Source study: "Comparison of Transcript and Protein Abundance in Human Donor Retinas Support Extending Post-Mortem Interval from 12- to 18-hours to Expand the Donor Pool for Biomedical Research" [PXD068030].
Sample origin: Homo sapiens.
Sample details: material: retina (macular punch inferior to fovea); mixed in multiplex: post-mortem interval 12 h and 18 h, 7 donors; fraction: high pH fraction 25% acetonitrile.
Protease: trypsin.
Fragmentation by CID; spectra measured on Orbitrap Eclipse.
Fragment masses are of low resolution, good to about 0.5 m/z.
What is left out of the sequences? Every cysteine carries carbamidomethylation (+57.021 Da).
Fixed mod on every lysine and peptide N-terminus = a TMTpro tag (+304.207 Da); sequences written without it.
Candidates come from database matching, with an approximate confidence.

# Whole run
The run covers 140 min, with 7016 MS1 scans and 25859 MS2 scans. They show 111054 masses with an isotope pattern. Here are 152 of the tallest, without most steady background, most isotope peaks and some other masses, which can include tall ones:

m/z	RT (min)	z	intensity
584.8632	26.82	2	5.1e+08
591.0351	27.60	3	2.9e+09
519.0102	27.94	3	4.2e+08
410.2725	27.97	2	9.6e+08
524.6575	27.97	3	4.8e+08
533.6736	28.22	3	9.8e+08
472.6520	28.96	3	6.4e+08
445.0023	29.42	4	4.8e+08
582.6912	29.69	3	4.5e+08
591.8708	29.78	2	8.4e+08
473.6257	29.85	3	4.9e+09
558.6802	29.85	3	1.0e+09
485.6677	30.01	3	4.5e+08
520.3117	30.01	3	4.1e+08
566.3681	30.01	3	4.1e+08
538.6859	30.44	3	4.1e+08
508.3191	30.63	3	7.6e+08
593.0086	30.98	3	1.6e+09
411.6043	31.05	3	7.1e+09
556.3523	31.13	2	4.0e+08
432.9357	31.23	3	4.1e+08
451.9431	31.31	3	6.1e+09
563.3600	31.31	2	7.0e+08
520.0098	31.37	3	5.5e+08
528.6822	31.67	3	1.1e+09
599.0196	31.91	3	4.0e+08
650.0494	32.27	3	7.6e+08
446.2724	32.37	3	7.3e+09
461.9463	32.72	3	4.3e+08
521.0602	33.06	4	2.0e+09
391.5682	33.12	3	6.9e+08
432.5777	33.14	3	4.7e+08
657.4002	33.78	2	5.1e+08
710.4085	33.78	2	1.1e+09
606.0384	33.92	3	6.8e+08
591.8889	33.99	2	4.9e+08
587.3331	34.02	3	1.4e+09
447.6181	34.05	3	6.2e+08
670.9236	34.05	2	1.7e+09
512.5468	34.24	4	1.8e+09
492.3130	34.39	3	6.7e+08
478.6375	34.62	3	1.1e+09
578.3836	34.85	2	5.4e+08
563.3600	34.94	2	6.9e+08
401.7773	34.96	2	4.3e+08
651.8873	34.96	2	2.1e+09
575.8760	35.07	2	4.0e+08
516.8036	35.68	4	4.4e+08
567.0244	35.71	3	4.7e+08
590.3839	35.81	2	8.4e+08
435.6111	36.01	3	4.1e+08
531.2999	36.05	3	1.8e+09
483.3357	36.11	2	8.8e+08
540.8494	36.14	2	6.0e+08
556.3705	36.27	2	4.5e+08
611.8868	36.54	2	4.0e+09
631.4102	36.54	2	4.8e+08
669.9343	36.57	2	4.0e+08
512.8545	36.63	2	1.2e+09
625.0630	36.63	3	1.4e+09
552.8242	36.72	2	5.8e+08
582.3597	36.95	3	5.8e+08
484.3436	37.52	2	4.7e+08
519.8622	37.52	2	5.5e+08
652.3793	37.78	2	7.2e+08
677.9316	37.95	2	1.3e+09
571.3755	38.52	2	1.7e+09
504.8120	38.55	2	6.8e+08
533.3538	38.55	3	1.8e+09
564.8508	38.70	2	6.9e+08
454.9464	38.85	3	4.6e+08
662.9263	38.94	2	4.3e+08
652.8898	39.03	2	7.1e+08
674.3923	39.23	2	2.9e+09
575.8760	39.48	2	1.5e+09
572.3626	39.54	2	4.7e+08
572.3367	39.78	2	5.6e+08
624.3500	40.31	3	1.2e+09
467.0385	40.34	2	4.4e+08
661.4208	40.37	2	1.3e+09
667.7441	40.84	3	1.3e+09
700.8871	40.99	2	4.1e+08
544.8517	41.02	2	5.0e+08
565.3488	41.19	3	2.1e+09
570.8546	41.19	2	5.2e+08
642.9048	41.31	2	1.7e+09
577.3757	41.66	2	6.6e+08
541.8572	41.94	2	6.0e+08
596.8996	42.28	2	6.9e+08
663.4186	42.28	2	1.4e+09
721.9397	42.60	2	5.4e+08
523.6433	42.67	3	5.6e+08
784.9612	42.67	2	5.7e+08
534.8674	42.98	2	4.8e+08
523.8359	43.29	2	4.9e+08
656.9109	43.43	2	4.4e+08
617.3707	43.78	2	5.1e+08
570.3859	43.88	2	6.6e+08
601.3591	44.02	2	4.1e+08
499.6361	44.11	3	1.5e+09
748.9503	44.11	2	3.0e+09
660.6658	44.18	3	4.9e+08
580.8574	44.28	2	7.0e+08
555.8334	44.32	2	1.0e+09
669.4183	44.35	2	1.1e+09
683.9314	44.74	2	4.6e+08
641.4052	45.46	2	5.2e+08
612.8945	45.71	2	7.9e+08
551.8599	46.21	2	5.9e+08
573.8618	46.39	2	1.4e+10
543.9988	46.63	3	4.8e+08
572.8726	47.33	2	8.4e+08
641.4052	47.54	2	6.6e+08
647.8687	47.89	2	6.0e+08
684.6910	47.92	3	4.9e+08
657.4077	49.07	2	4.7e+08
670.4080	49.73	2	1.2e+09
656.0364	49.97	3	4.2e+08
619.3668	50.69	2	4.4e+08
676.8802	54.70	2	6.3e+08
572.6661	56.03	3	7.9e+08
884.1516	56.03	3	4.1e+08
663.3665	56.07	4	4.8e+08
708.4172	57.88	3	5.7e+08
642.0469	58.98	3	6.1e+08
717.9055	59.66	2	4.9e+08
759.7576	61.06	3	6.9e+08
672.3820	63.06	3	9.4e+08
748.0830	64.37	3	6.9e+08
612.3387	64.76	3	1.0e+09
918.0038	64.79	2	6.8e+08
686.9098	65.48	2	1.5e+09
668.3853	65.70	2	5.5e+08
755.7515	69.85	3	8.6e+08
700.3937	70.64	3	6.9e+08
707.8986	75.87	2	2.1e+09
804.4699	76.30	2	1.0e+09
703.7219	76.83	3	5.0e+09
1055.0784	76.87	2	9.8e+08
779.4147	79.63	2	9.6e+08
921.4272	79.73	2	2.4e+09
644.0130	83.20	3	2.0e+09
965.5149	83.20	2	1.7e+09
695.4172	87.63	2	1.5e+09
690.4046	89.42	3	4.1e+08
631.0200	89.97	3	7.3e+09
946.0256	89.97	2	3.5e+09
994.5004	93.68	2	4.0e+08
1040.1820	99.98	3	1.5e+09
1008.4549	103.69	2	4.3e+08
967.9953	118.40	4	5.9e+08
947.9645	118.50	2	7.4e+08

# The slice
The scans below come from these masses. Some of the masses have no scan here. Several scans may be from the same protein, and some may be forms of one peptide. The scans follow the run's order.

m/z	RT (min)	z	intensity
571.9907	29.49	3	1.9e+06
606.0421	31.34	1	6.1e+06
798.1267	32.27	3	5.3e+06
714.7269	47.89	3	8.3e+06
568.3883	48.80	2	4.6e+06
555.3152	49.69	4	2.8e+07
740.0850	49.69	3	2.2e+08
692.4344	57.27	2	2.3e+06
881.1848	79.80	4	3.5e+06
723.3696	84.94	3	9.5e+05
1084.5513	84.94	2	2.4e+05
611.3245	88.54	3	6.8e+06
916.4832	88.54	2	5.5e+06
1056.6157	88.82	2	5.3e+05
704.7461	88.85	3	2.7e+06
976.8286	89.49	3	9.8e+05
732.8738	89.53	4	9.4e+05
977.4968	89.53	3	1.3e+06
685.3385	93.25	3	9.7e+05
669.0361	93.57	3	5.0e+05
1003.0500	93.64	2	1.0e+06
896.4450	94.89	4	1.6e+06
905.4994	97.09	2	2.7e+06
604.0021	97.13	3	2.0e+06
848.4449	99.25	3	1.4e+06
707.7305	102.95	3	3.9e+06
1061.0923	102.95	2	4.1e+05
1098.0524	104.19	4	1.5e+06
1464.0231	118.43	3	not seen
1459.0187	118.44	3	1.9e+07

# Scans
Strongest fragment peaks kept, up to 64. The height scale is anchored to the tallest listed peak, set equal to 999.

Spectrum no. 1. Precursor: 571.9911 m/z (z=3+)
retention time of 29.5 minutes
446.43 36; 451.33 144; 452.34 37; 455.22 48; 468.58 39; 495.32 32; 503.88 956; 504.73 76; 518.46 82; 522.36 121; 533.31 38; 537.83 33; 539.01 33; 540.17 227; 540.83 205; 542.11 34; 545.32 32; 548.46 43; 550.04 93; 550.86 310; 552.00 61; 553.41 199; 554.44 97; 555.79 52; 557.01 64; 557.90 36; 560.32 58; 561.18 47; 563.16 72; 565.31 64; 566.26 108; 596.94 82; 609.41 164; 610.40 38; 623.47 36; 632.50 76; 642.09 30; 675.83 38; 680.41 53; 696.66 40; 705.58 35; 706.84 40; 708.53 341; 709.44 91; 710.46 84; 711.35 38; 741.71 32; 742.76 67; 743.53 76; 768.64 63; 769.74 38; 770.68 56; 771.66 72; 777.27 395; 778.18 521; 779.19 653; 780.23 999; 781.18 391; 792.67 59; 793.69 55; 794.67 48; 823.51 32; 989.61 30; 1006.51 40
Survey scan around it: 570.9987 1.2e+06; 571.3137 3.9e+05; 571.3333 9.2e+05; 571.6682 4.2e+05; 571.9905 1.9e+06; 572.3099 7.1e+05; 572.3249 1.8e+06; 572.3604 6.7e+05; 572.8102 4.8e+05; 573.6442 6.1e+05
Possible peptides:
1. RNNMADVSAK (prob. 55%)
Explained peaks: [(451.33, "y(1)"), (452.34, "y(1) isotope"), (503.88, "b(6)^2+"), (522.36, "y(2)"), (553.41, "b(7)^2+"), (566.26, "parent-H2O^3+"), (596.94, "b(8)^2+"), (609.41, "y(3)"), (610.40, "y(3) isotope"), (708.53, "y(4)"), (709.44, "y(4) isotope"), (823.51, "y(5)"), (1006.51, "b(6)")]

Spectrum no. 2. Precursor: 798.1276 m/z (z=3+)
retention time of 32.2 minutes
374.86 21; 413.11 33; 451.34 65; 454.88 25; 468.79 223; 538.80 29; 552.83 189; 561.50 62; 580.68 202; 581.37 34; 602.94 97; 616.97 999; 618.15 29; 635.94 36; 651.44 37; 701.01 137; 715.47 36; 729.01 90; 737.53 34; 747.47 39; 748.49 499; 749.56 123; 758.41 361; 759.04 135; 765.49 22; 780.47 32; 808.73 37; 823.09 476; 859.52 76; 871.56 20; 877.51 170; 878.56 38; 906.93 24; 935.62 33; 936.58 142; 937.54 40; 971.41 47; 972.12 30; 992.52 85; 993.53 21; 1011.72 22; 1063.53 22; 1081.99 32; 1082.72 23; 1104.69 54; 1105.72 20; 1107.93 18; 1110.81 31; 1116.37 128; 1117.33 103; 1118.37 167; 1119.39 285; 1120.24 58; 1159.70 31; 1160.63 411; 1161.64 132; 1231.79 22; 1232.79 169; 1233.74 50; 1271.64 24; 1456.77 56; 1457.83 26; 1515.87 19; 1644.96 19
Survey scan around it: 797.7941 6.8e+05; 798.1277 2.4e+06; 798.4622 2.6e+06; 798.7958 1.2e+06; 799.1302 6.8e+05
Possible peptides:
1. KAQPAQPADEPAEK (prob. 99%)
Explained peaks: [(374.86, "y(4)^2+"), (451.34, "y(1)"), (468.79, "b(3)^2+"), (552.83, "b(5)^2+"), (580.68, "y(8)^2+"), (616.97, "b(6)^2+"), (635.94, "y(9)-H2O^2+"), (651.44, "y(3)"), (701.01, "b(8)^2+"), (729.01, "y(11)^2+"), (737.53, "b(1)"), (748.49, "y(4)"), (749.56, "y(4) isotope"), (758.41, "b(9)^2+"), (823.09, "b(10)^2+"), (859.52, "y(5)-H2O"), (871.56, "b(11)^2+"), (877.51, "y(5)"), (878.56, "y(5) isotope"), (936.58, "b(3)"), (937.54, "b(3) isotope"), (992.52, "y(6)"), (993.53, "y(6) isotope"), (1063.53, "y(7)"), (1104.69, "b(5)"), (1105.72, "b(5) isotope"), (1160.63, "y(8)"), (1161.64, "y(8) isotope"), (1232.79, "b(6)"), (1233.74, "b(6) isotope"), (1271.64, "y(9)-NH3"), (1456.77, "y(11)"), (1457.83, "y(11) isotope"), (1515.87, "b(9)"), (1644.96, "b(10)")]

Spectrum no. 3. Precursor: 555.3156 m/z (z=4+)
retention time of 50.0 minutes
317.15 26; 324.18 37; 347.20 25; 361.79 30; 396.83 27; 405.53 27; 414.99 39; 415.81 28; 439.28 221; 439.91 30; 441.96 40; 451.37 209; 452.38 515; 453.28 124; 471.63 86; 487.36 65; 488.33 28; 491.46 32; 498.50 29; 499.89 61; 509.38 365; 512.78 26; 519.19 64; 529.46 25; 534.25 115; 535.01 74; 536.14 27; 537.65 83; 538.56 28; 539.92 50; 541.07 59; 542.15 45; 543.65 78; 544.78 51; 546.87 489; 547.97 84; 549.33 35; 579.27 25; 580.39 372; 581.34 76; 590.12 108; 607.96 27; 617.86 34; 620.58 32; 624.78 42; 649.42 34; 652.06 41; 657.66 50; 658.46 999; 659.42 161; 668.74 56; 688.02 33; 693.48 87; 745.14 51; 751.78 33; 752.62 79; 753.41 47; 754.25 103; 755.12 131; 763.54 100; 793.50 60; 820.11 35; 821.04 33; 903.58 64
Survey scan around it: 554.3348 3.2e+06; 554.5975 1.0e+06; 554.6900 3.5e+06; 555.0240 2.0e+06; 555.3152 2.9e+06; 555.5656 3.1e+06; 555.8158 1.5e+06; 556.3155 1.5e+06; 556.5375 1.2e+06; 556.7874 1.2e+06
Possible peptides:
1. ECCEKPLLEK (prob. 99%)
Explained peaks: [(451.37, "y(1)"), (452.38, "y(5)^2+"), (580.39, "y(2)"), (581.34, "y(2) isotope"), (658.46, "b(5)^2+"), (693.48, "y(3)"), (754.25, "b(3)"), (763.54, "b(7)^2+"), (903.58, "y(5)")]

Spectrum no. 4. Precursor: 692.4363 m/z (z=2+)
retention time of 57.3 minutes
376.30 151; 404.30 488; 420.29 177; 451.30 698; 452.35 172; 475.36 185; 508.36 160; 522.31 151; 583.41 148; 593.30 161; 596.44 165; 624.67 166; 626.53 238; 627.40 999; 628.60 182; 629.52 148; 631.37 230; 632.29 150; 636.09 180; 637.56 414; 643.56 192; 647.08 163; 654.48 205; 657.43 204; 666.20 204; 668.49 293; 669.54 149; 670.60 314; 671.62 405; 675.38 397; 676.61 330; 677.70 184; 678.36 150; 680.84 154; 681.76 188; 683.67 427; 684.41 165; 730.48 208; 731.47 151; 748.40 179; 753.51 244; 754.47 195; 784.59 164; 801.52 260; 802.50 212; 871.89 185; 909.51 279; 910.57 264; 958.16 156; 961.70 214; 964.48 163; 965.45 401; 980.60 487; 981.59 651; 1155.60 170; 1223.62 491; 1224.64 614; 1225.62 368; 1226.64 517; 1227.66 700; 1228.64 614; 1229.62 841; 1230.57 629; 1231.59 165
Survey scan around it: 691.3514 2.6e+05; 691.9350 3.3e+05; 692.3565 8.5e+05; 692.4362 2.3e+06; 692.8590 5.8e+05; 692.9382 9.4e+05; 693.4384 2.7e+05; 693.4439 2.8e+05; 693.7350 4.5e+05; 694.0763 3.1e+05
Possible peptides:
1. VAGVVAPTLPR (prob. 65%)
Explained peaks: [(376.30, "a(1)"), (404.30, "b(1)"), (475.36, "b(2)"), (583.41, "y(5)"), (631.37, "b(4)"), (654.48, "y(6)"), (683.67, "parent-H2O^2+"), (730.48, "b(5)"), (753.51, "y(7)"), (801.52, "b(6)"), (909.51, "y(9)"), (980.60, "y(10)"), (981.59, "b(8)-H2O")]

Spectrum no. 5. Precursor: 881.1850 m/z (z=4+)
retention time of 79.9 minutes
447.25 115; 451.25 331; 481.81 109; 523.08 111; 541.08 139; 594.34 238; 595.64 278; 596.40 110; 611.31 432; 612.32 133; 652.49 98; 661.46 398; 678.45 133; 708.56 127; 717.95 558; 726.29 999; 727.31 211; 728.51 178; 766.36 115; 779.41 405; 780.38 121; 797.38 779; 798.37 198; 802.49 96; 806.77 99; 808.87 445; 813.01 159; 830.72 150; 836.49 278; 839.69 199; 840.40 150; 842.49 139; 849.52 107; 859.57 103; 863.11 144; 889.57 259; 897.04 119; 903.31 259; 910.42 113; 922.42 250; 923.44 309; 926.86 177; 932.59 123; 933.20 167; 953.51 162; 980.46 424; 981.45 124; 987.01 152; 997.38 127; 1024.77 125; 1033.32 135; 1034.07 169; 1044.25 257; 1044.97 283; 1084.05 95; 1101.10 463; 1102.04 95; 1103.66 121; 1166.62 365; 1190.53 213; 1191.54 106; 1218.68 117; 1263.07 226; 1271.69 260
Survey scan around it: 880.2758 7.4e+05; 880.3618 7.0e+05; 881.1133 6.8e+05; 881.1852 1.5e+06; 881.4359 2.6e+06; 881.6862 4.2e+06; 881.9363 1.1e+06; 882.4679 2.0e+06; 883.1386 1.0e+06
Possible peptides:
1. AAFGQGSGPIMLDEVQCTGTEASLADCK (prob. 99%)
Explained peaks: [(447.25, "b(2)"), (451.25, "y(1)"), (594.34, "b(3)"), (611.31, "y(2)"), (612.32, "y(2) isotope"), (661.46, "b(11)^2+"), (678.45, "y(10)^2+"), (717.95, "b(12)^2+"), (726.29, "y(3)"), (727.31, "y(3) isotope"), (779.41, "b(5)"), (797.38, "y(4)"), (798.37, "y(4) isotope"), (808.87, "y(12)^2+"), (836.49, "b(6)"), (840.40, "b(14)^2+"), (889.57, "b(15)^2+"), (910.42, "y(5)"), (922.42, "y(14)^2+"), (923.44, "b(7)"), (953.51, "b(16)^2+"), (980.46, "b(8)"), (981.45, "b(8) isotope"), (987.01, "y(15)^2+"), (997.38, "y(6)"), (1044.97, "y(16)^2+"), (1084.05, "b(18)^2+"), (1101.10, "y(17)^2+"), (1103.66, "b(19)-H2O^2+"), (1166.62, "y(18)^2+"), (1190.53, "b(10)"), (1191.54, "b(10) isotope"), (1218.68, "b(21)-H2O^2+"), (1271.69, "y(20)^2+")]

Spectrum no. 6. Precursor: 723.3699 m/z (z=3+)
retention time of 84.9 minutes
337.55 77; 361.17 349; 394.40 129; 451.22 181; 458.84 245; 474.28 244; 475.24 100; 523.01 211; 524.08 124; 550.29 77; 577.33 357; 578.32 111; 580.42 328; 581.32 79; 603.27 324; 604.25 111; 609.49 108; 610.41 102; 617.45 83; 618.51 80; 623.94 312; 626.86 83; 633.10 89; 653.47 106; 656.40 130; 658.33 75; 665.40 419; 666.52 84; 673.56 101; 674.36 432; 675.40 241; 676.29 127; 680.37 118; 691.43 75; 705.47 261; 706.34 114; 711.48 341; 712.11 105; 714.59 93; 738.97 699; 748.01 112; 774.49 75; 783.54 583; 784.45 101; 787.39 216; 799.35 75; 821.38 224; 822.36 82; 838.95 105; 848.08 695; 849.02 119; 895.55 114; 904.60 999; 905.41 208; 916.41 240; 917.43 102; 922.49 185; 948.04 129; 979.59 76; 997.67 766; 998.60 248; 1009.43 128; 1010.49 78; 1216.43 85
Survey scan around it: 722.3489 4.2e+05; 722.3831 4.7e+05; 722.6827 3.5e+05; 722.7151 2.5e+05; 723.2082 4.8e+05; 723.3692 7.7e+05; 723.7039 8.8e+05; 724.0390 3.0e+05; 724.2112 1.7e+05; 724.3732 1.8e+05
Possible peptides:
1. GTNPLEQDSTFAELWR (prob. 99%)
Explained peaks: [(361.17, "y(2)"), (474.28, "y(3)"), (475.24, "y(3) isotope"), (577.33, "b(3)"), (578.32, "b(3) isotope"), (580.42, "b(8)^2+"), (603.27, "y(4)"), (604.25, "y(4) isotope"), (623.94, "b(9)^2+"), (626.86, "y(10)^2+"), (656.40, "b(4)-H2O or y(5)-H2O"), (665.40, "b(10)-H2O^2+"), (674.36, "y(5) or b(4)"), (691.43, "y(11)^2+"), (738.97, "b(11)-H2O^2+ or y(12)-H2O^2+"), (748.01, "y(12)^2+ or b(11)^2+"), (774.49, "b(12)-H2O^2+"), (783.54, "b(12)^2+"), (787.39, "b(5) or y(13)-H2O^2+"), (821.38, "y(6)"), (822.36, "y(6) isotope"), (838.95, "b(13)-H2O^2+"), (848.08, "b(13)^2+"), (904.60, "b(14)^2+"), (916.41, "b(6)"), (917.43, "b(6) isotope"), (922.49, "y(7)"), (997.67, "b(15)^2+"), (1009.43, "y(8)"), (1010.49, "y(8) isotope")]

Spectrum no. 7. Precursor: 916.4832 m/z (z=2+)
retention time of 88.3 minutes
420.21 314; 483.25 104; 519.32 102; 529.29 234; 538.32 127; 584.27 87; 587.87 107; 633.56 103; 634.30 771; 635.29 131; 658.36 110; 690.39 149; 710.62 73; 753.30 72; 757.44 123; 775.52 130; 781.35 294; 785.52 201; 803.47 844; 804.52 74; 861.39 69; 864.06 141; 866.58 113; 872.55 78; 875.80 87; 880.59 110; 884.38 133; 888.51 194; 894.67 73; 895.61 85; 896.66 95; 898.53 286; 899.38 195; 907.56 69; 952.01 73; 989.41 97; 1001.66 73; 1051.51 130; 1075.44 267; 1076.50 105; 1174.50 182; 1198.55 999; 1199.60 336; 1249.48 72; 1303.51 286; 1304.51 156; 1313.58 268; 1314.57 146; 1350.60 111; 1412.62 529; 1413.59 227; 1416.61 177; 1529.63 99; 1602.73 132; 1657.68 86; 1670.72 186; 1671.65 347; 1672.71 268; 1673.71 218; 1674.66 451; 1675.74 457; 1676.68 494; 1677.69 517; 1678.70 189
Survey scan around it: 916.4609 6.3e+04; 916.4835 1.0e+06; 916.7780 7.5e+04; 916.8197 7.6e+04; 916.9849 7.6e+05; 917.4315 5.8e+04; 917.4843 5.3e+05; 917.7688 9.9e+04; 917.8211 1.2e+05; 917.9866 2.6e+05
Possible peptides:
1. DVDFMYVELIQR (prob. 99%)
Explained peaks: [(420.21, "b(1)"), (519.32, "b(2)"), (529.29, "y(4)"), (634.30, "b(3)"), (635.29, "b(3) isotope"), (658.36, "y(5)"), (753.30, "a(4)"), (757.44, "y(6)"), (781.35, "b(4)"), (884.38, "a(5)"), (907.56, "parent-H2O^2+"), (1051.51, "y(8)"), (1075.44, "b(6)"), (1076.50, "b(6) isotope"), (1174.50, "b(7)"), (1198.55, "y(9)"), (1199.60, "y(9) isotope"), (1303.51, "b(8)"), (1304.51, "b(8) isotope"), (1313.58, "y(10)"), (1314.57, "y(10) isotope"), (1412.62, "y(11)"), (1413.59, "y(11) isotope"), (1416.61, "b(9)"), (1529.63, "b(10)"), (1657.68, "b(11)")]

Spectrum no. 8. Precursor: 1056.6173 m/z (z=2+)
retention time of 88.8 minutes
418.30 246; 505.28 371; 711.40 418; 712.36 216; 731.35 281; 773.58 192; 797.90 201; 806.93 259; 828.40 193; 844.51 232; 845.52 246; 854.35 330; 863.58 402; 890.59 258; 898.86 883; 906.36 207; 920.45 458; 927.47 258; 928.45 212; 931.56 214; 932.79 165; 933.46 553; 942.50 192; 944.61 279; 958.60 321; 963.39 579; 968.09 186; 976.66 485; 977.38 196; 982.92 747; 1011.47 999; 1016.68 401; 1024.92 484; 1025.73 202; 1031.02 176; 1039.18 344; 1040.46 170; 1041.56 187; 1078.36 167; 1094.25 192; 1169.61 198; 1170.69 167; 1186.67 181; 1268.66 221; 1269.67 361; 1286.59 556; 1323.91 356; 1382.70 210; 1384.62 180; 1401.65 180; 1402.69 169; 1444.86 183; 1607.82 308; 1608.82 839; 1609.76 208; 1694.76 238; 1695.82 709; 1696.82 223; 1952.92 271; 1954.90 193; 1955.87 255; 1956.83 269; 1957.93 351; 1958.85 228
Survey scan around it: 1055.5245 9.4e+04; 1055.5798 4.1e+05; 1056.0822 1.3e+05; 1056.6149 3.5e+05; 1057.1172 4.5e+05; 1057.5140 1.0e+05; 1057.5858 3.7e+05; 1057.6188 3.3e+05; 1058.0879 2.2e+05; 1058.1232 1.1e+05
Possible peptides:
1. LSPEIVELSEPLQVVR (prob. 90%)
Explained peaks: [(418.30, "b(1)"), (505.28, "b(2)"), (711.40, "y(6)"), (712.36, "y(6) isotope"), (731.35, "b(4)"), (844.51, "b(5)"), (927.47, "y(8)"), (1040.46, "y(9)"), (1169.61, "y(10)"), (1170.69, "y(10) isotope"), (1268.66, "y(11)"), (1401.65, "b(10)"), (1402.69, "b(10) isotope"), (1607.82, "y(14)"), (1694.76, "y(15)")]

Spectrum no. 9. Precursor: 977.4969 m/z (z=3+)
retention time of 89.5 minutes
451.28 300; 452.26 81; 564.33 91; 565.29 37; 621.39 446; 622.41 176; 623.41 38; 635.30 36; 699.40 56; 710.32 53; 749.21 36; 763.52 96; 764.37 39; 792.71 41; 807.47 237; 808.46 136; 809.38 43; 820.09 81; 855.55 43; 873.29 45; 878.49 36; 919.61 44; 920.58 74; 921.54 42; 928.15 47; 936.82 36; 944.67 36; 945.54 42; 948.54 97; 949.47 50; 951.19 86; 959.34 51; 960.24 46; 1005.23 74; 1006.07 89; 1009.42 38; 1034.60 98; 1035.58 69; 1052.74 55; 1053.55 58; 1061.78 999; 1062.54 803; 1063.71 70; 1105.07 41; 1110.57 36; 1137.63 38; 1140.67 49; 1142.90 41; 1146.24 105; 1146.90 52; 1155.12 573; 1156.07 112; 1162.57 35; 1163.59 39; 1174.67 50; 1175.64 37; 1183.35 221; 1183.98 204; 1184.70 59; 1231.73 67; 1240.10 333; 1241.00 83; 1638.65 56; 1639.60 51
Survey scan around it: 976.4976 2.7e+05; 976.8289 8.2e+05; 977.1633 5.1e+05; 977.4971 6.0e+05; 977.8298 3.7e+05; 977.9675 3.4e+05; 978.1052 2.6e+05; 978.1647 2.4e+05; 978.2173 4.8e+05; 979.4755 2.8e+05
Possible peptides:
1. AAGMNMEEEEELQQ(deam)NLWGLK via the M+1 peak (prob. 30%)
2. AAGMNMEEEEELQQN(deam)LWGLK via the M+1 peak (prob. 20%)
3. AAGMN(deam)MEEEEELQQNLWGLK via the M+1 peak (prob. 15%)
4. AAGMNMEEEEELQ(deam)QNLWGLK via the M+1 peak (prob. 15%)
Explained peaks (first sequence): [(451.28, "y(1)"), (452.26, "y(1) isotope"), (564.33, "y(2)"), (565.29, "y(2) isotope"), (621.39, "y(3)"), (622.41, "y(3) isotope"), (635.30, "b(4)"), (763.52, "b(11)^2+"), (807.47, "y(4)"), (808.46, "y(4) isotope"), (820.09, "b(12)^2+"), (920.58, "y(5)"), (921.54, "y(5) isotope"), (948.54, "b(14)^2+"), (1009.42, "b(7)"), (1034.60, "y(6)"), (1035.58, "y(6) isotope"), (1061.78, "b(16)^2+"), (1146.24, "b(17)-H2O^2+"), (1155.12, "b(17)^2+"), (1163.59, "y(7)"), (1174.67, "b(18)-H2O^2+"), (1183.35, "b(18)^2+"), (1240.10, "b(19)^2+"), (1638.65, "b(12)"), (1639.60, "b(12) isotope")]

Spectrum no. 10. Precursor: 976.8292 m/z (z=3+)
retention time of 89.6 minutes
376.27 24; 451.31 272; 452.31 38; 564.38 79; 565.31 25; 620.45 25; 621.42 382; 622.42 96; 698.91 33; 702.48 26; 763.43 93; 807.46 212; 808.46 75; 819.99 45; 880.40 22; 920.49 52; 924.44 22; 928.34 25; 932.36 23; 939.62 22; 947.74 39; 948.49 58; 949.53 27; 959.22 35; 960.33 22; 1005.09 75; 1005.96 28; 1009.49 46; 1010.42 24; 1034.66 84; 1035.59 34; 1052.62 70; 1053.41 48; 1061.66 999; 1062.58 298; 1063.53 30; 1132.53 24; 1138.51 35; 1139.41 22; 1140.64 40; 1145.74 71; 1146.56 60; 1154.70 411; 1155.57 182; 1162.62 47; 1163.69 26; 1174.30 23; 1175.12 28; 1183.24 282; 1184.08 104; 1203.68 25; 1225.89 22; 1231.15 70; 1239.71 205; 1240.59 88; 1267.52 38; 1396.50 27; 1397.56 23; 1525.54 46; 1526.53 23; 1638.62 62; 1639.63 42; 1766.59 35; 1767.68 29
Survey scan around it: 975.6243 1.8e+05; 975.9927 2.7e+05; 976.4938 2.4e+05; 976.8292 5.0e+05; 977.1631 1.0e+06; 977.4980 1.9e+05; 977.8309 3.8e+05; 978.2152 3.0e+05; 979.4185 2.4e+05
Possible peptides:
1. AAGMNMEEEEELQQNLWGLK (prob. 99%)
Explained peaks: [(376.27, "b(1)"), (451.31, "y(1)"), (452.31, "y(1) isotope"), (564.38, "y(2)"), (565.31, "y(2) isotope"), (621.42, "y(3)"), (622.42, "y(3) isotope"), (698.91, "b(10)^2+"), (702.48, "y(9)^2+"), (763.43, "b(11)^2+"), (807.46, "y(4)"), (808.46, "y(4) isotope"), (819.99, "b(12)^2+"), (880.40, "b(6)"), (920.49, "y(5)"), (1005.09, "b(15)^2+"), (1009.49, "b(7)"), (1010.42, "b(7) isotope"), (1034.66, "y(6)"), (1035.59, "y(6) isotope"), (1052.62, "b(16)-H2O^2+"), (1061.66, "b(16)^2+"), (1138.51, "b(8)"), (1139.41, "b(8) isotope"), (1154.70, "b(17)^2+"), (1162.62, "y(7)"), (1163.69, "y(7) isotope"), (1183.24, "b(18)^2+"), (1239.71, "b(19)^2+"), (1267.52, "b(9)"), (1396.50, "b(10)"), (1397.56, "b(10) isotope"), (1525.54, "b(11)"), (1526.53, "b(11) isotope"), (1638.62, "b(12)"), (1639.63, "b(12) isotope")]

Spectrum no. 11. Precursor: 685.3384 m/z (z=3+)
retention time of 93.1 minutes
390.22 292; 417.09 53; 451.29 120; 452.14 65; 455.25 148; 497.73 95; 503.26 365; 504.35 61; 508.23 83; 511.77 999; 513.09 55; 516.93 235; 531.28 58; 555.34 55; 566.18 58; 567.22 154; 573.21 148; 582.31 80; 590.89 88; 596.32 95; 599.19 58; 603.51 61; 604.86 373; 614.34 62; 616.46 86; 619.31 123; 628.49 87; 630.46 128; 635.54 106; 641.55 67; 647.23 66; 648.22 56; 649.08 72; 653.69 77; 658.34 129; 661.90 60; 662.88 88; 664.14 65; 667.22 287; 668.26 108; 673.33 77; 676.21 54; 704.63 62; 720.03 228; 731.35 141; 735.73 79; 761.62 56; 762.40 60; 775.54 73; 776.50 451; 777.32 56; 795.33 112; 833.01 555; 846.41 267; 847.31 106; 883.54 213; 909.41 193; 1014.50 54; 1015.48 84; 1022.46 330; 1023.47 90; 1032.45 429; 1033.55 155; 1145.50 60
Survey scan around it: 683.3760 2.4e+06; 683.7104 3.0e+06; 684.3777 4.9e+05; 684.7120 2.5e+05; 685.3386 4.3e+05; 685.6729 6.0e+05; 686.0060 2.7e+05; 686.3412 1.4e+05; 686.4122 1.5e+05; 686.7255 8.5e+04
Possible peptides:
1. M(ox)DPMNIWDDIITNR (prob. 95%)
2. MDPM(ox)NIWDDIITNR (prob. 5%)
Explained peaks (first sequence): [(390.22, "y(3)"), (503.26, "y(4)"), (504.35, "y(4) isotope"), (511.77, "b(6)^2+"), (516.93, "y(8)^2+"), (567.22, "b(2)"), (573.21, "y(9)^2+"), (604.86, "b(7)^2+"), (616.46, "y(5)"), (630.46, "y(10)^2+"), (720.03, "b(9)^2+"), (731.35, "y(6)"), (776.50, "b(10)^2+"), (795.33, "b(4)"), (833.01, "b(11)^2+"), (846.41, "y(7)"), (847.31, "y(7) isotope"), (883.54, "b(12)^2+"), (909.41, "b(5)"), (1014.50, "y(8)-H2O"), (1015.48, "y(8)-NH3"), (1022.46, "b(6)"), (1023.47, "b(6) isotope"), (1032.45, "y(8)"), (1033.55, "y(8) isotope"), (1145.50, "y(9)")]

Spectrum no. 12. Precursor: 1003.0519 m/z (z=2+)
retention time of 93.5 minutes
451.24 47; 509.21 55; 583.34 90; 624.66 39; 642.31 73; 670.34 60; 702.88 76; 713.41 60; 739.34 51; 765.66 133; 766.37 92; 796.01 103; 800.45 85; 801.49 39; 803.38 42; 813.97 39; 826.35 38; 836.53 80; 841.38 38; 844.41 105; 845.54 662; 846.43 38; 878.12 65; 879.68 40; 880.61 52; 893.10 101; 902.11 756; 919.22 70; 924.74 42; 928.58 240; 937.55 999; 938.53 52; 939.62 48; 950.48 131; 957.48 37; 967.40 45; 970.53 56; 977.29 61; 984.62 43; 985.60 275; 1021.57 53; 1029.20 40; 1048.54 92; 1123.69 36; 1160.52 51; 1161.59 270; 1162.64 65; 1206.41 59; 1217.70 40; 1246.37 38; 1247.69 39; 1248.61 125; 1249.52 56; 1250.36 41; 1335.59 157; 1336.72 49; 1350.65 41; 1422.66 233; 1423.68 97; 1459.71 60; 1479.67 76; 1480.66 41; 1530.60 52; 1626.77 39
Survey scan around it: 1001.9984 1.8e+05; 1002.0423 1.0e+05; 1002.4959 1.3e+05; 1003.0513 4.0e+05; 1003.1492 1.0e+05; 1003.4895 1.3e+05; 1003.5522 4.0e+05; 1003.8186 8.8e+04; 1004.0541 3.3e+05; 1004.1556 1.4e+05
Possible peptides:
1. GLGQECVLSSSPAVLAL (prob. 90%)
Explained peaks: [(583.34, "y(6)"), (642.31, "b(4)-H2O"), (670.34, "y(7)"), (739.34, "y(8)-H2O"), (826.35, "y(9)-H2O"), (844.41, "y(9)"), (957.48, "y(10)"), (1048.54, "b(7)"), (1161.59, "b(8)"), (1162.64, "b(8) isotope"), (1248.61, "b(9)"), (1249.52, "b(9) isotope"), (1335.59, "b(10)"), (1336.72, "b(10) isotope"), (1422.66, "b(11)"), (1423.68, "b(11) isotope"), (1626.77, "y(16)-NH3")]

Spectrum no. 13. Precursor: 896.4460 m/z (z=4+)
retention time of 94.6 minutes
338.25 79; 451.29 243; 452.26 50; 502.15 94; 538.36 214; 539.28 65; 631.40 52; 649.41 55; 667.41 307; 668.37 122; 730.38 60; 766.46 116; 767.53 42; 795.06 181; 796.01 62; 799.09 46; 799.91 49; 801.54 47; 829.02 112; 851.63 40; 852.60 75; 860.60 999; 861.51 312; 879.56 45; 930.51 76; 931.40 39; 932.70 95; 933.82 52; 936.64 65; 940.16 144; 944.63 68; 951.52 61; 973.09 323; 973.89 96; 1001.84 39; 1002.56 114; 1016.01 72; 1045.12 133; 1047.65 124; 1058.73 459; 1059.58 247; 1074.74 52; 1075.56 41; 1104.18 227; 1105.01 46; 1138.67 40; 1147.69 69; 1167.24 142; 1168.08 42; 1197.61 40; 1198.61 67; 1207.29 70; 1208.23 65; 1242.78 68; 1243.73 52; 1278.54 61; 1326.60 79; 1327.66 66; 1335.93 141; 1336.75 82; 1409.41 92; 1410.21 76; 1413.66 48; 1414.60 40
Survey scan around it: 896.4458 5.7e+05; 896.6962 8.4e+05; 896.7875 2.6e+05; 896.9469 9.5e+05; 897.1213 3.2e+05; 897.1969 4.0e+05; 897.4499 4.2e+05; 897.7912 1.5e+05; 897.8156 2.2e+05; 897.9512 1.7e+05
Possible peptides:
1. SHCIAEVENDEMPADLPSLAADFVESK (prob. 99%)
Explained peaks: [(451.29, "y(1)"), (452.26, "y(1) isotope"), (502.15, "b(6)^2+"), (538.36, "y(2)"), (539.28, "y(2) isotope"), (649.41, "y(3)-H2O"), (667.41, "y(3)"), (668.37, "y(3) isotope"), (730.38, "b(10)^2+"), (766.46, "y(4)"), (767.53, "y(4) isotope"), (795.06, "b(11)^2+"), (860.60, "b(12)^2+"), (932.70, "y(15)^2+"), (944.63, "b(14)^2+"), (1002.56, "b(6)"), (1058.73, "b(16)^2+"), (1207.29, "b(19)^2+"), (1242.78, "b(20)^2+"), (1335.93, "b(22)^2+"), (1409.41, "b(23)^2+")]

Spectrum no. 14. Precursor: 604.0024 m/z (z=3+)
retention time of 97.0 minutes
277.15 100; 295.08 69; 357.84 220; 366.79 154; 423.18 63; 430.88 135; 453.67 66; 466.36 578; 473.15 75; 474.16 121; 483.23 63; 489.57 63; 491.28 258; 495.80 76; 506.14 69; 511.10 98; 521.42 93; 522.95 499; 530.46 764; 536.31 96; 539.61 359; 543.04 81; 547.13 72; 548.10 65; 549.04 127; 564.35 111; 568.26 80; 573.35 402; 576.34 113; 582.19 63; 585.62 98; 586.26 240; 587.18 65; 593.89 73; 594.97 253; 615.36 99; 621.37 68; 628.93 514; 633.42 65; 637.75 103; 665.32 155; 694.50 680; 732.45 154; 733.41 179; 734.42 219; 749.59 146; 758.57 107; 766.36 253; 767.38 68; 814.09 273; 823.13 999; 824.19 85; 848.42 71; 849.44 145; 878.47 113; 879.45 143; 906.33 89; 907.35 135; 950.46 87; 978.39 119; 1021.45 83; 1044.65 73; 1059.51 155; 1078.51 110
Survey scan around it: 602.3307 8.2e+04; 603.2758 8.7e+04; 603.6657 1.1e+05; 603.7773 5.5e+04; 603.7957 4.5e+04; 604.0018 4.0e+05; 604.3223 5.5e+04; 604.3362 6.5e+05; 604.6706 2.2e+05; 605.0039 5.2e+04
Possible peptides:
1. LQSVQALTEIQEF (prob. 90%)
Explained peaks: [(277.15, "y(2)-H2O"), (295.08, "y(2)"), (423.18, "y(3)"), (466.36, "b(6)^2+"), (522.95, "b(7)^2+"), (536.31, "y(4)"), (564.35, "b(8)-H2O^2+"), (573.35, "b(8)^2+"), (615.36, "b(3)-H2O"), (628.93, "b(9)-H2O^2+"), (633.42, "b(3)"), (637.75, "b(9)^2+"), (665.32, "y(5)"), (694.50, "b(10)^2+"), (732.45, "b(4)"), (749.59, "b(11)-H2O^2+"), (758.57, "b(11)^2+"), (766.36, "y(6)"), (767.38, "y(6) isotope"), (814.09, "b(12)-H2O^2+"), (823.13, "b(12)^2+"), (879.45, "y(7)"), (950.46, "y(8)"), (1044.65, "b(7)"), (1078.51, "y(9)")]

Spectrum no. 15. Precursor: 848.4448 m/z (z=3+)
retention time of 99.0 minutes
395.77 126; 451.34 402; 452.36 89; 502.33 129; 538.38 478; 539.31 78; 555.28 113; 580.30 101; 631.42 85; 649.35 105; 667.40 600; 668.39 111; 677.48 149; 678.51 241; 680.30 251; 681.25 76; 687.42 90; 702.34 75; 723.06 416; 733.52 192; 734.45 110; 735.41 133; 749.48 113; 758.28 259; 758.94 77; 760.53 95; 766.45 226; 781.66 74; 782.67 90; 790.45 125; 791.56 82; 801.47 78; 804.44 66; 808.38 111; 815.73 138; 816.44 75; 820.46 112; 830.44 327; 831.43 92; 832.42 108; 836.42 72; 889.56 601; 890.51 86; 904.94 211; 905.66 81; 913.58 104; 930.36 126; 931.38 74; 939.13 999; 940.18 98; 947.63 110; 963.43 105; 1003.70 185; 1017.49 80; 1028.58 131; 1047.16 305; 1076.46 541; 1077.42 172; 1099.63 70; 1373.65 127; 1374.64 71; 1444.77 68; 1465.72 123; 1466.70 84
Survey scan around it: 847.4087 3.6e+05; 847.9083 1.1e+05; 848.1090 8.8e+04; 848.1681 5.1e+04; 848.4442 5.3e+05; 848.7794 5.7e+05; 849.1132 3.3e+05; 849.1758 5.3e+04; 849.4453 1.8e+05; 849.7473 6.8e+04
Compared with scan 13, this peptide measures about 1039.44 Da lighter. Shared peaks include scan 13's y(1), y(2), y(3) and y(4). Shifted by that mass, divided by the ion's charge: that scan's b(19)^2+ to 687.42 (b(10)^2+ here), b(20)^2+ to 723.06 (b(11)^2+ here), b(23)^2+ to 889.56 (b(14)^2+ here).
Possible peptides:
1. DEMPADLPSLAADFVESK (prob. 99%)
Explained peaks: [(451.34, "y(1)"), (452.36, "y(1) isotope"), (538.38, "y(2)"), (539.31, "y(2) isotope"), (649.35, "y(3)-H2O"), (667.40, "y(3)"), (668.39, "y(3) isotope"), (678.51, "b(10)-H2O^2+"), (680.30, "b(3)"), (681.25, "b(3) isotope"), (687.42, "b(10)^2+"), (723.06, "b(11)^2+"), (758.28, "b(12)^2+"), (766.45, "y(4)"), (820.46, "a(5)"), (830.44, "b(5)-H2O"), (831.43, "b(5)-H2O isotope"), (889.56, "b(14)^2+"), (913.58, "y(5)"), (939.13, "b(15)^2+"), (963.43, "b(6)"), (1003.70, "b(16)^2+"), (1028.58, "y(6)"), (1047.16, "b(17)^2+"), (1076.46, "b(7)"), (1077.42, "b(7) isotope"), (1099.63, "y(7)"), (1373.65, "b(10)"), (1374.64, "b(10) isotope"), (1444.77, "b(11)")]

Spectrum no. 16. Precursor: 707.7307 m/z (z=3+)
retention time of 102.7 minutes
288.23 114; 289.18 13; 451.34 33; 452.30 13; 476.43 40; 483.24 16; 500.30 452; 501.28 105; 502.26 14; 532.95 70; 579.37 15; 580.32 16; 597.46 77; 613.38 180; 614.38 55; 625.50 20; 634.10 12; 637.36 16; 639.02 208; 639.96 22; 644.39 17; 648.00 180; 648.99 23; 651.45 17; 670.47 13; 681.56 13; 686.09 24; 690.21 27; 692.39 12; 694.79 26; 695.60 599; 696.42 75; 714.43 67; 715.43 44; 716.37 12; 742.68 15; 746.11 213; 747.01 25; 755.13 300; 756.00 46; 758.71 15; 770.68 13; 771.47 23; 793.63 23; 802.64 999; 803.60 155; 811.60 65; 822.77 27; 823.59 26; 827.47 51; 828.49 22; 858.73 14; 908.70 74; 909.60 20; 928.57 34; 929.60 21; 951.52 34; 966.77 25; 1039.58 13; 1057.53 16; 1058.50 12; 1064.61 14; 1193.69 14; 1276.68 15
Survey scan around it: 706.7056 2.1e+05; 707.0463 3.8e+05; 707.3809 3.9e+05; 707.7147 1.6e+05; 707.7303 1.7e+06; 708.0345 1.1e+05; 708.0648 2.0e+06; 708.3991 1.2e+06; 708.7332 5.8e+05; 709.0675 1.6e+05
Possible peptides:
1. FLEQELETITIPDLR (prob. 99%)
Explained peaks: [(288.23, "y(2)"), (500.30, "y(4)"), (501.28, "y(4) isotope"), (597.46, "b(7)^2+"), (613.38, "y(5)"), (614.38, "y(5) isotope"), (639.02, "b(8)-H2O^2+"), (648.00, "b(8)^2+"), (695.60, "b(9)-H2O^2+"), (746.11, "b(10)-H2O^2+"), (755.13, "b(10)^2+"), (802.64, "b(11)-H2O^2+"), (811.60, "b(11)^2+"), (827.47, "y(7)"), (828.49, "y(7) isotope"), (928.57, "y(8)"), (929.60, "y(8) isotope"), (951.52, "b(5)"), (1193.69, "b(7)")]

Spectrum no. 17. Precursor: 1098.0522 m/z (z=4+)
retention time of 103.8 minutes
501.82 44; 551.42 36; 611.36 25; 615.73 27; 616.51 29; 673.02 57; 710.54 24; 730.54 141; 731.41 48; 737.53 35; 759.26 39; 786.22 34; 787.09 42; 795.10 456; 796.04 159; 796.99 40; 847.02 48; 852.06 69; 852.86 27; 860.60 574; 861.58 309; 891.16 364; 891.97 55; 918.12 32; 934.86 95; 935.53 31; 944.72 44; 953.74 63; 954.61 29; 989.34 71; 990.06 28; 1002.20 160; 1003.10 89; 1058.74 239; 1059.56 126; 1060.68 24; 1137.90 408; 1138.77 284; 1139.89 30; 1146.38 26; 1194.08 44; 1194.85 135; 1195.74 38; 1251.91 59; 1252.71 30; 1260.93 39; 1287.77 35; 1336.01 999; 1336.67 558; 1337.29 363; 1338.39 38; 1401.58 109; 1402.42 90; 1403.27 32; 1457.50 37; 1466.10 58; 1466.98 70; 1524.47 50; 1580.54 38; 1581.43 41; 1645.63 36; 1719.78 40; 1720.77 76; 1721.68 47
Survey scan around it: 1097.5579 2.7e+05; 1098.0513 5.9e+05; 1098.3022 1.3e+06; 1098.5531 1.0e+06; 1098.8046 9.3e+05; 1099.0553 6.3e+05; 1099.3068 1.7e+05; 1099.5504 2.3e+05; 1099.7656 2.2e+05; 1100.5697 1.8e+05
Relative to scan 13, the neutral mass is about 806.42 Da heavier. Recurring here: scan 13's b(6)^2+, b(10)^2+, b(11)^2+ and b(16)^2+.
Possible peptides:
1. SHCIAEVENDEMPADLPSLAADFVESKDVCK (prob. 99%)
Explained peaks: [(501.82, "b(6)^2+"), (551.42, "b(7)^2+"), (611.36, "y(2)"), (710.54, "y(3)"), (730.54, "b(10)^2+"), (737.53, "y(7)^2+"), (787.09, "y(8)^2+"), (795.10, "b(11)^2+"), (860.60, "b(12)^2+ or y(9)^2+"), (891.16, "y(19)^3+"), (918.12, "y(10)^2+"), (934.86, "y(20)^3+"), (953.74, "y(11)^2+"), (1002.20, "b(15)^2+"), (1058.74, "b(16)^2+"), (1137.90, "y(15)^2+"), (1194.08, "y(16)^2+"), (1251.91, "y(17)^2+"), (1336.01, "y(19)^2+ or b(22)^2+"), (1401.58, "y(20)^2+"), (1580.54, "y(23)^2+"), (1719.78, "b(12)")]

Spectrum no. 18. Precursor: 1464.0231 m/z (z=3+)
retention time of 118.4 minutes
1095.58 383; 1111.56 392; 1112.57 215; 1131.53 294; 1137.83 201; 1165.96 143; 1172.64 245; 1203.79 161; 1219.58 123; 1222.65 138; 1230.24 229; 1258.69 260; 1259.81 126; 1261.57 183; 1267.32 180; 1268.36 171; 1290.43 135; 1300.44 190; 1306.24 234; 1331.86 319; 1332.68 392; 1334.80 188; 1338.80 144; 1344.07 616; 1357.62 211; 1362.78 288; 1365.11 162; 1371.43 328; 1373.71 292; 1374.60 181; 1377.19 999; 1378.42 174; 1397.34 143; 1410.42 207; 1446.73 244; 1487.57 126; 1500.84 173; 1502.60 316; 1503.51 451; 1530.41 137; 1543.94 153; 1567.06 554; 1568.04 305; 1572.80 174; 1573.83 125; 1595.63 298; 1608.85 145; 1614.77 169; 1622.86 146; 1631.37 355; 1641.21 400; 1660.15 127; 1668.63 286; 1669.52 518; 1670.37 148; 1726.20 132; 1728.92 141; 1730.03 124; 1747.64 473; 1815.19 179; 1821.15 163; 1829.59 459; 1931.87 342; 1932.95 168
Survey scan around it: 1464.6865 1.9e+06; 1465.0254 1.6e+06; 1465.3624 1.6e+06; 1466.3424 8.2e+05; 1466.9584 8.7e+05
Possible peptides:
1. SLGQNPTEAELQDMINEVDADGNGTIDFPEFLTMM(ox)AR (prob. 30%)
2. SLGQNPTEAELQDMINEVDADGNGTIDFPEFLTM(ox)MAR (prob. 30%)
Explained peaks (first sequence): [(1111.56, "y(9)"), (1112.57, "y(9) isotope"), (1131.53, "b(8)"), (1137.83, "b(18)^2+"), (1230.24, "y(22)^2+"), (1258.69, "y(10)"), (1259.81, "y(10) isotope"), (1331.86, "b(10)"), (1373.71, "y(11)"), (1374.60, "y(11) isotope"), (1530.41, "y(27)^2+"), (1567.06, "b(27)^2+"), (1572.80, "b(12)"), (1573.83, "b(12) isotope"), (1631.37, "b(28)-H2O^2+"), (1931.87, "b(15)"), (1932.95, "b(15) isotope")]

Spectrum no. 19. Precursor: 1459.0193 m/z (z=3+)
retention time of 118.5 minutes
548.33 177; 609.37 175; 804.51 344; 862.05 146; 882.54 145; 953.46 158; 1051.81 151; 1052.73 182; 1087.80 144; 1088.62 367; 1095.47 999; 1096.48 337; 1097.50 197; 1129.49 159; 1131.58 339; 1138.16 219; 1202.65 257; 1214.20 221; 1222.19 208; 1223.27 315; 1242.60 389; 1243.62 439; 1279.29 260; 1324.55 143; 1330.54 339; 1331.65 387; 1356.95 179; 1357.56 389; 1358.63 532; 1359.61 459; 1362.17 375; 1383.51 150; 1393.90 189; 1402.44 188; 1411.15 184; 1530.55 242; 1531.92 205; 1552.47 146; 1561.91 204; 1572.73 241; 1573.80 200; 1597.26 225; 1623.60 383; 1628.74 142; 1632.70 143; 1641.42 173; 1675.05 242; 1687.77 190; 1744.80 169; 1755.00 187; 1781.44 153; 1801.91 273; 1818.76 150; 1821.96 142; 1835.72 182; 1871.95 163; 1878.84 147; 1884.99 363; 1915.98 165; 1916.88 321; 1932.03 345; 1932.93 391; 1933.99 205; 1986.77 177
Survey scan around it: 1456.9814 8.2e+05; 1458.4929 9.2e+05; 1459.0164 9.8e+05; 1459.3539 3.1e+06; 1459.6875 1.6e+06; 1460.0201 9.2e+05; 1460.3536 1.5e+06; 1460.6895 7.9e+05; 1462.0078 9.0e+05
Possible peptides:
1. SLGQNPTEAELQDMINEVDADGN(deam)GTIDFPEFLTMMAR (prob. 60%)
2. SLGQNPTEAELQDMIN(deam)EVDADGNGTIDFPEFLTMMAR (prob. 10%)
Explained peaks (first sequence): [(548.33, "y(9)^2+"), (609.37, "y(5)"), (804.51, "b(5)"), (1051.81, "y(19)^2+"), (1095.47, "y(9)"), (1096.48, "y(9) isotope"), (1131.58, "b(8)"), (1202.65, "b(9)"), (1242.60, "y(10)"), (1279.29, "y(23)^2+ or b(21)-H2O^2+"), (1331.65, "b(10)"), (1357.56, "y(11)"), (1402.44, "y(25)^2+ or b(24)^2+"), (1572.73, "b(12)"), (1573.80, "b(12) isotope"), (1628.74, "y(14)"), (1744.80, "b(30)-H2O^2+"), (1801.91, "b(14)-NH3"), (1915.98, "y(17)"), (1932.03, "b(15)"), (1932.93, "b(15) isotope"), (1986.77, "y(18)")]

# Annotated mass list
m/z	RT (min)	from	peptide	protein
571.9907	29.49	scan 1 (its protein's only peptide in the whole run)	RNNMADVSAK (uncertain)	RUSF1, if the peptide is right (rests on one peptide)
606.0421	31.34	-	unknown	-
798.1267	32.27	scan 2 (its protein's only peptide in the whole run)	KAQPAQPADEPAEK	PSMA1 (rests on one peptide)
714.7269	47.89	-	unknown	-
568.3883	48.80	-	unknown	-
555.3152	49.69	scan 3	ECCEKPLLEK	ALB
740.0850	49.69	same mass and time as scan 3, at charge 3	ECCEKPLLEK	ALB
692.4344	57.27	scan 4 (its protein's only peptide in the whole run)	VAGVVAPTLPR (uncertain)	RECQL, if the peptide is right (rests on one peptide)
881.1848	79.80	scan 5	AAFGQGSGPIMLDEVQCTGTEASLADCK	LGALS3BP
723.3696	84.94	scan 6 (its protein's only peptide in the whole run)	GTNPLEQDSTFAELWR	GRID1 (rests on one peptide)
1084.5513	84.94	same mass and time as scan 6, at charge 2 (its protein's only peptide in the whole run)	GTNPLEQDSTFAELWR	GRID1 (rests on one peptide)
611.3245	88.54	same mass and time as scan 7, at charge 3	DVDFMYVELIQR	PRKDC
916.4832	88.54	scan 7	DVDFMYVELIQR	PRKDC
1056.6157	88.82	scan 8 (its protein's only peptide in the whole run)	LSPEIVELSEPLQVVR	P4HTM (rests on one peptide)
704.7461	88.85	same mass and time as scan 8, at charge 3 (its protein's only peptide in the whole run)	LSPEIVELSEPLQVVR	P4HTM (rests on one peptide)
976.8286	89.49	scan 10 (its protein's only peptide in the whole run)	AAGMNMEEEEELQQNLWGLK	EIF2B5 (rests on one peptide)
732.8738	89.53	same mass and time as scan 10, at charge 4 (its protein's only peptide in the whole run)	AAGMNMEEEEELQQNLWGLK	EIF2B5 (rests on one peptide)
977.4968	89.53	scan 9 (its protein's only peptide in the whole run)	AAGMNMEEEEELQQ(deam)NLWGLK via the M+1 peak (uncertain)	EIF2B5 (rests on one peptide)
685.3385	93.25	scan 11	M(ox)DPMNIWDDIITNR (site uncertain)	PRKDC
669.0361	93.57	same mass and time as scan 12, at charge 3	GLGQECVLSSSPAVLAL	PRKDC
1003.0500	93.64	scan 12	GLGQECVLSSSPAVLAL	PRKDC
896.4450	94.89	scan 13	SHCIAEVENDEMPADLPSLAADFVESK	ALB
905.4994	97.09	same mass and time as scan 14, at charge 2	LQSVQALTEIQEF	PRKDC
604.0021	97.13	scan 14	LQSVQALTEIQEF	PRKDC
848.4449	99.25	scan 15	DEMPADLPSLAADFVESK	ALB
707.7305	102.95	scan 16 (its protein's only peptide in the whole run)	FLEQELETITIPDLR	PLTP (rests on one peptide)
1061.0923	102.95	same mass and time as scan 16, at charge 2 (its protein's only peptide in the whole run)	FLEQELETITIPDLR	PLTP (rests on one peptide)
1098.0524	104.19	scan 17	SHCIAEVENDEMPADLPSLAADFVESKDVCK	ALB
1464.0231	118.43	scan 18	SLGQNPTEAELQDMINEVDADGNGTIDFPEFLTMM(ox)AR (only a guess)	CALM1, if the peptide is right
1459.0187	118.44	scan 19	SLGQNPTEAELQDMINEVDADGN(deam)GTIDFPEFLTMMAR (uncertain)	CALM1, if the peptide is right

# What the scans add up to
- Scans 3, 13, 15 and 17: 4 peptides of Albumin (ALB, P02768). These scans cover residues 301-341 of its 609 residues.
- Scans 7, 11, 12 and 14: 4 peptides of DNA-dependent protein kinase catalytic subunit (PRKDC, P78527). These scans cover residues 37-53, 380-391, 3129-3141 and 3173-3186 of its 4128 residues.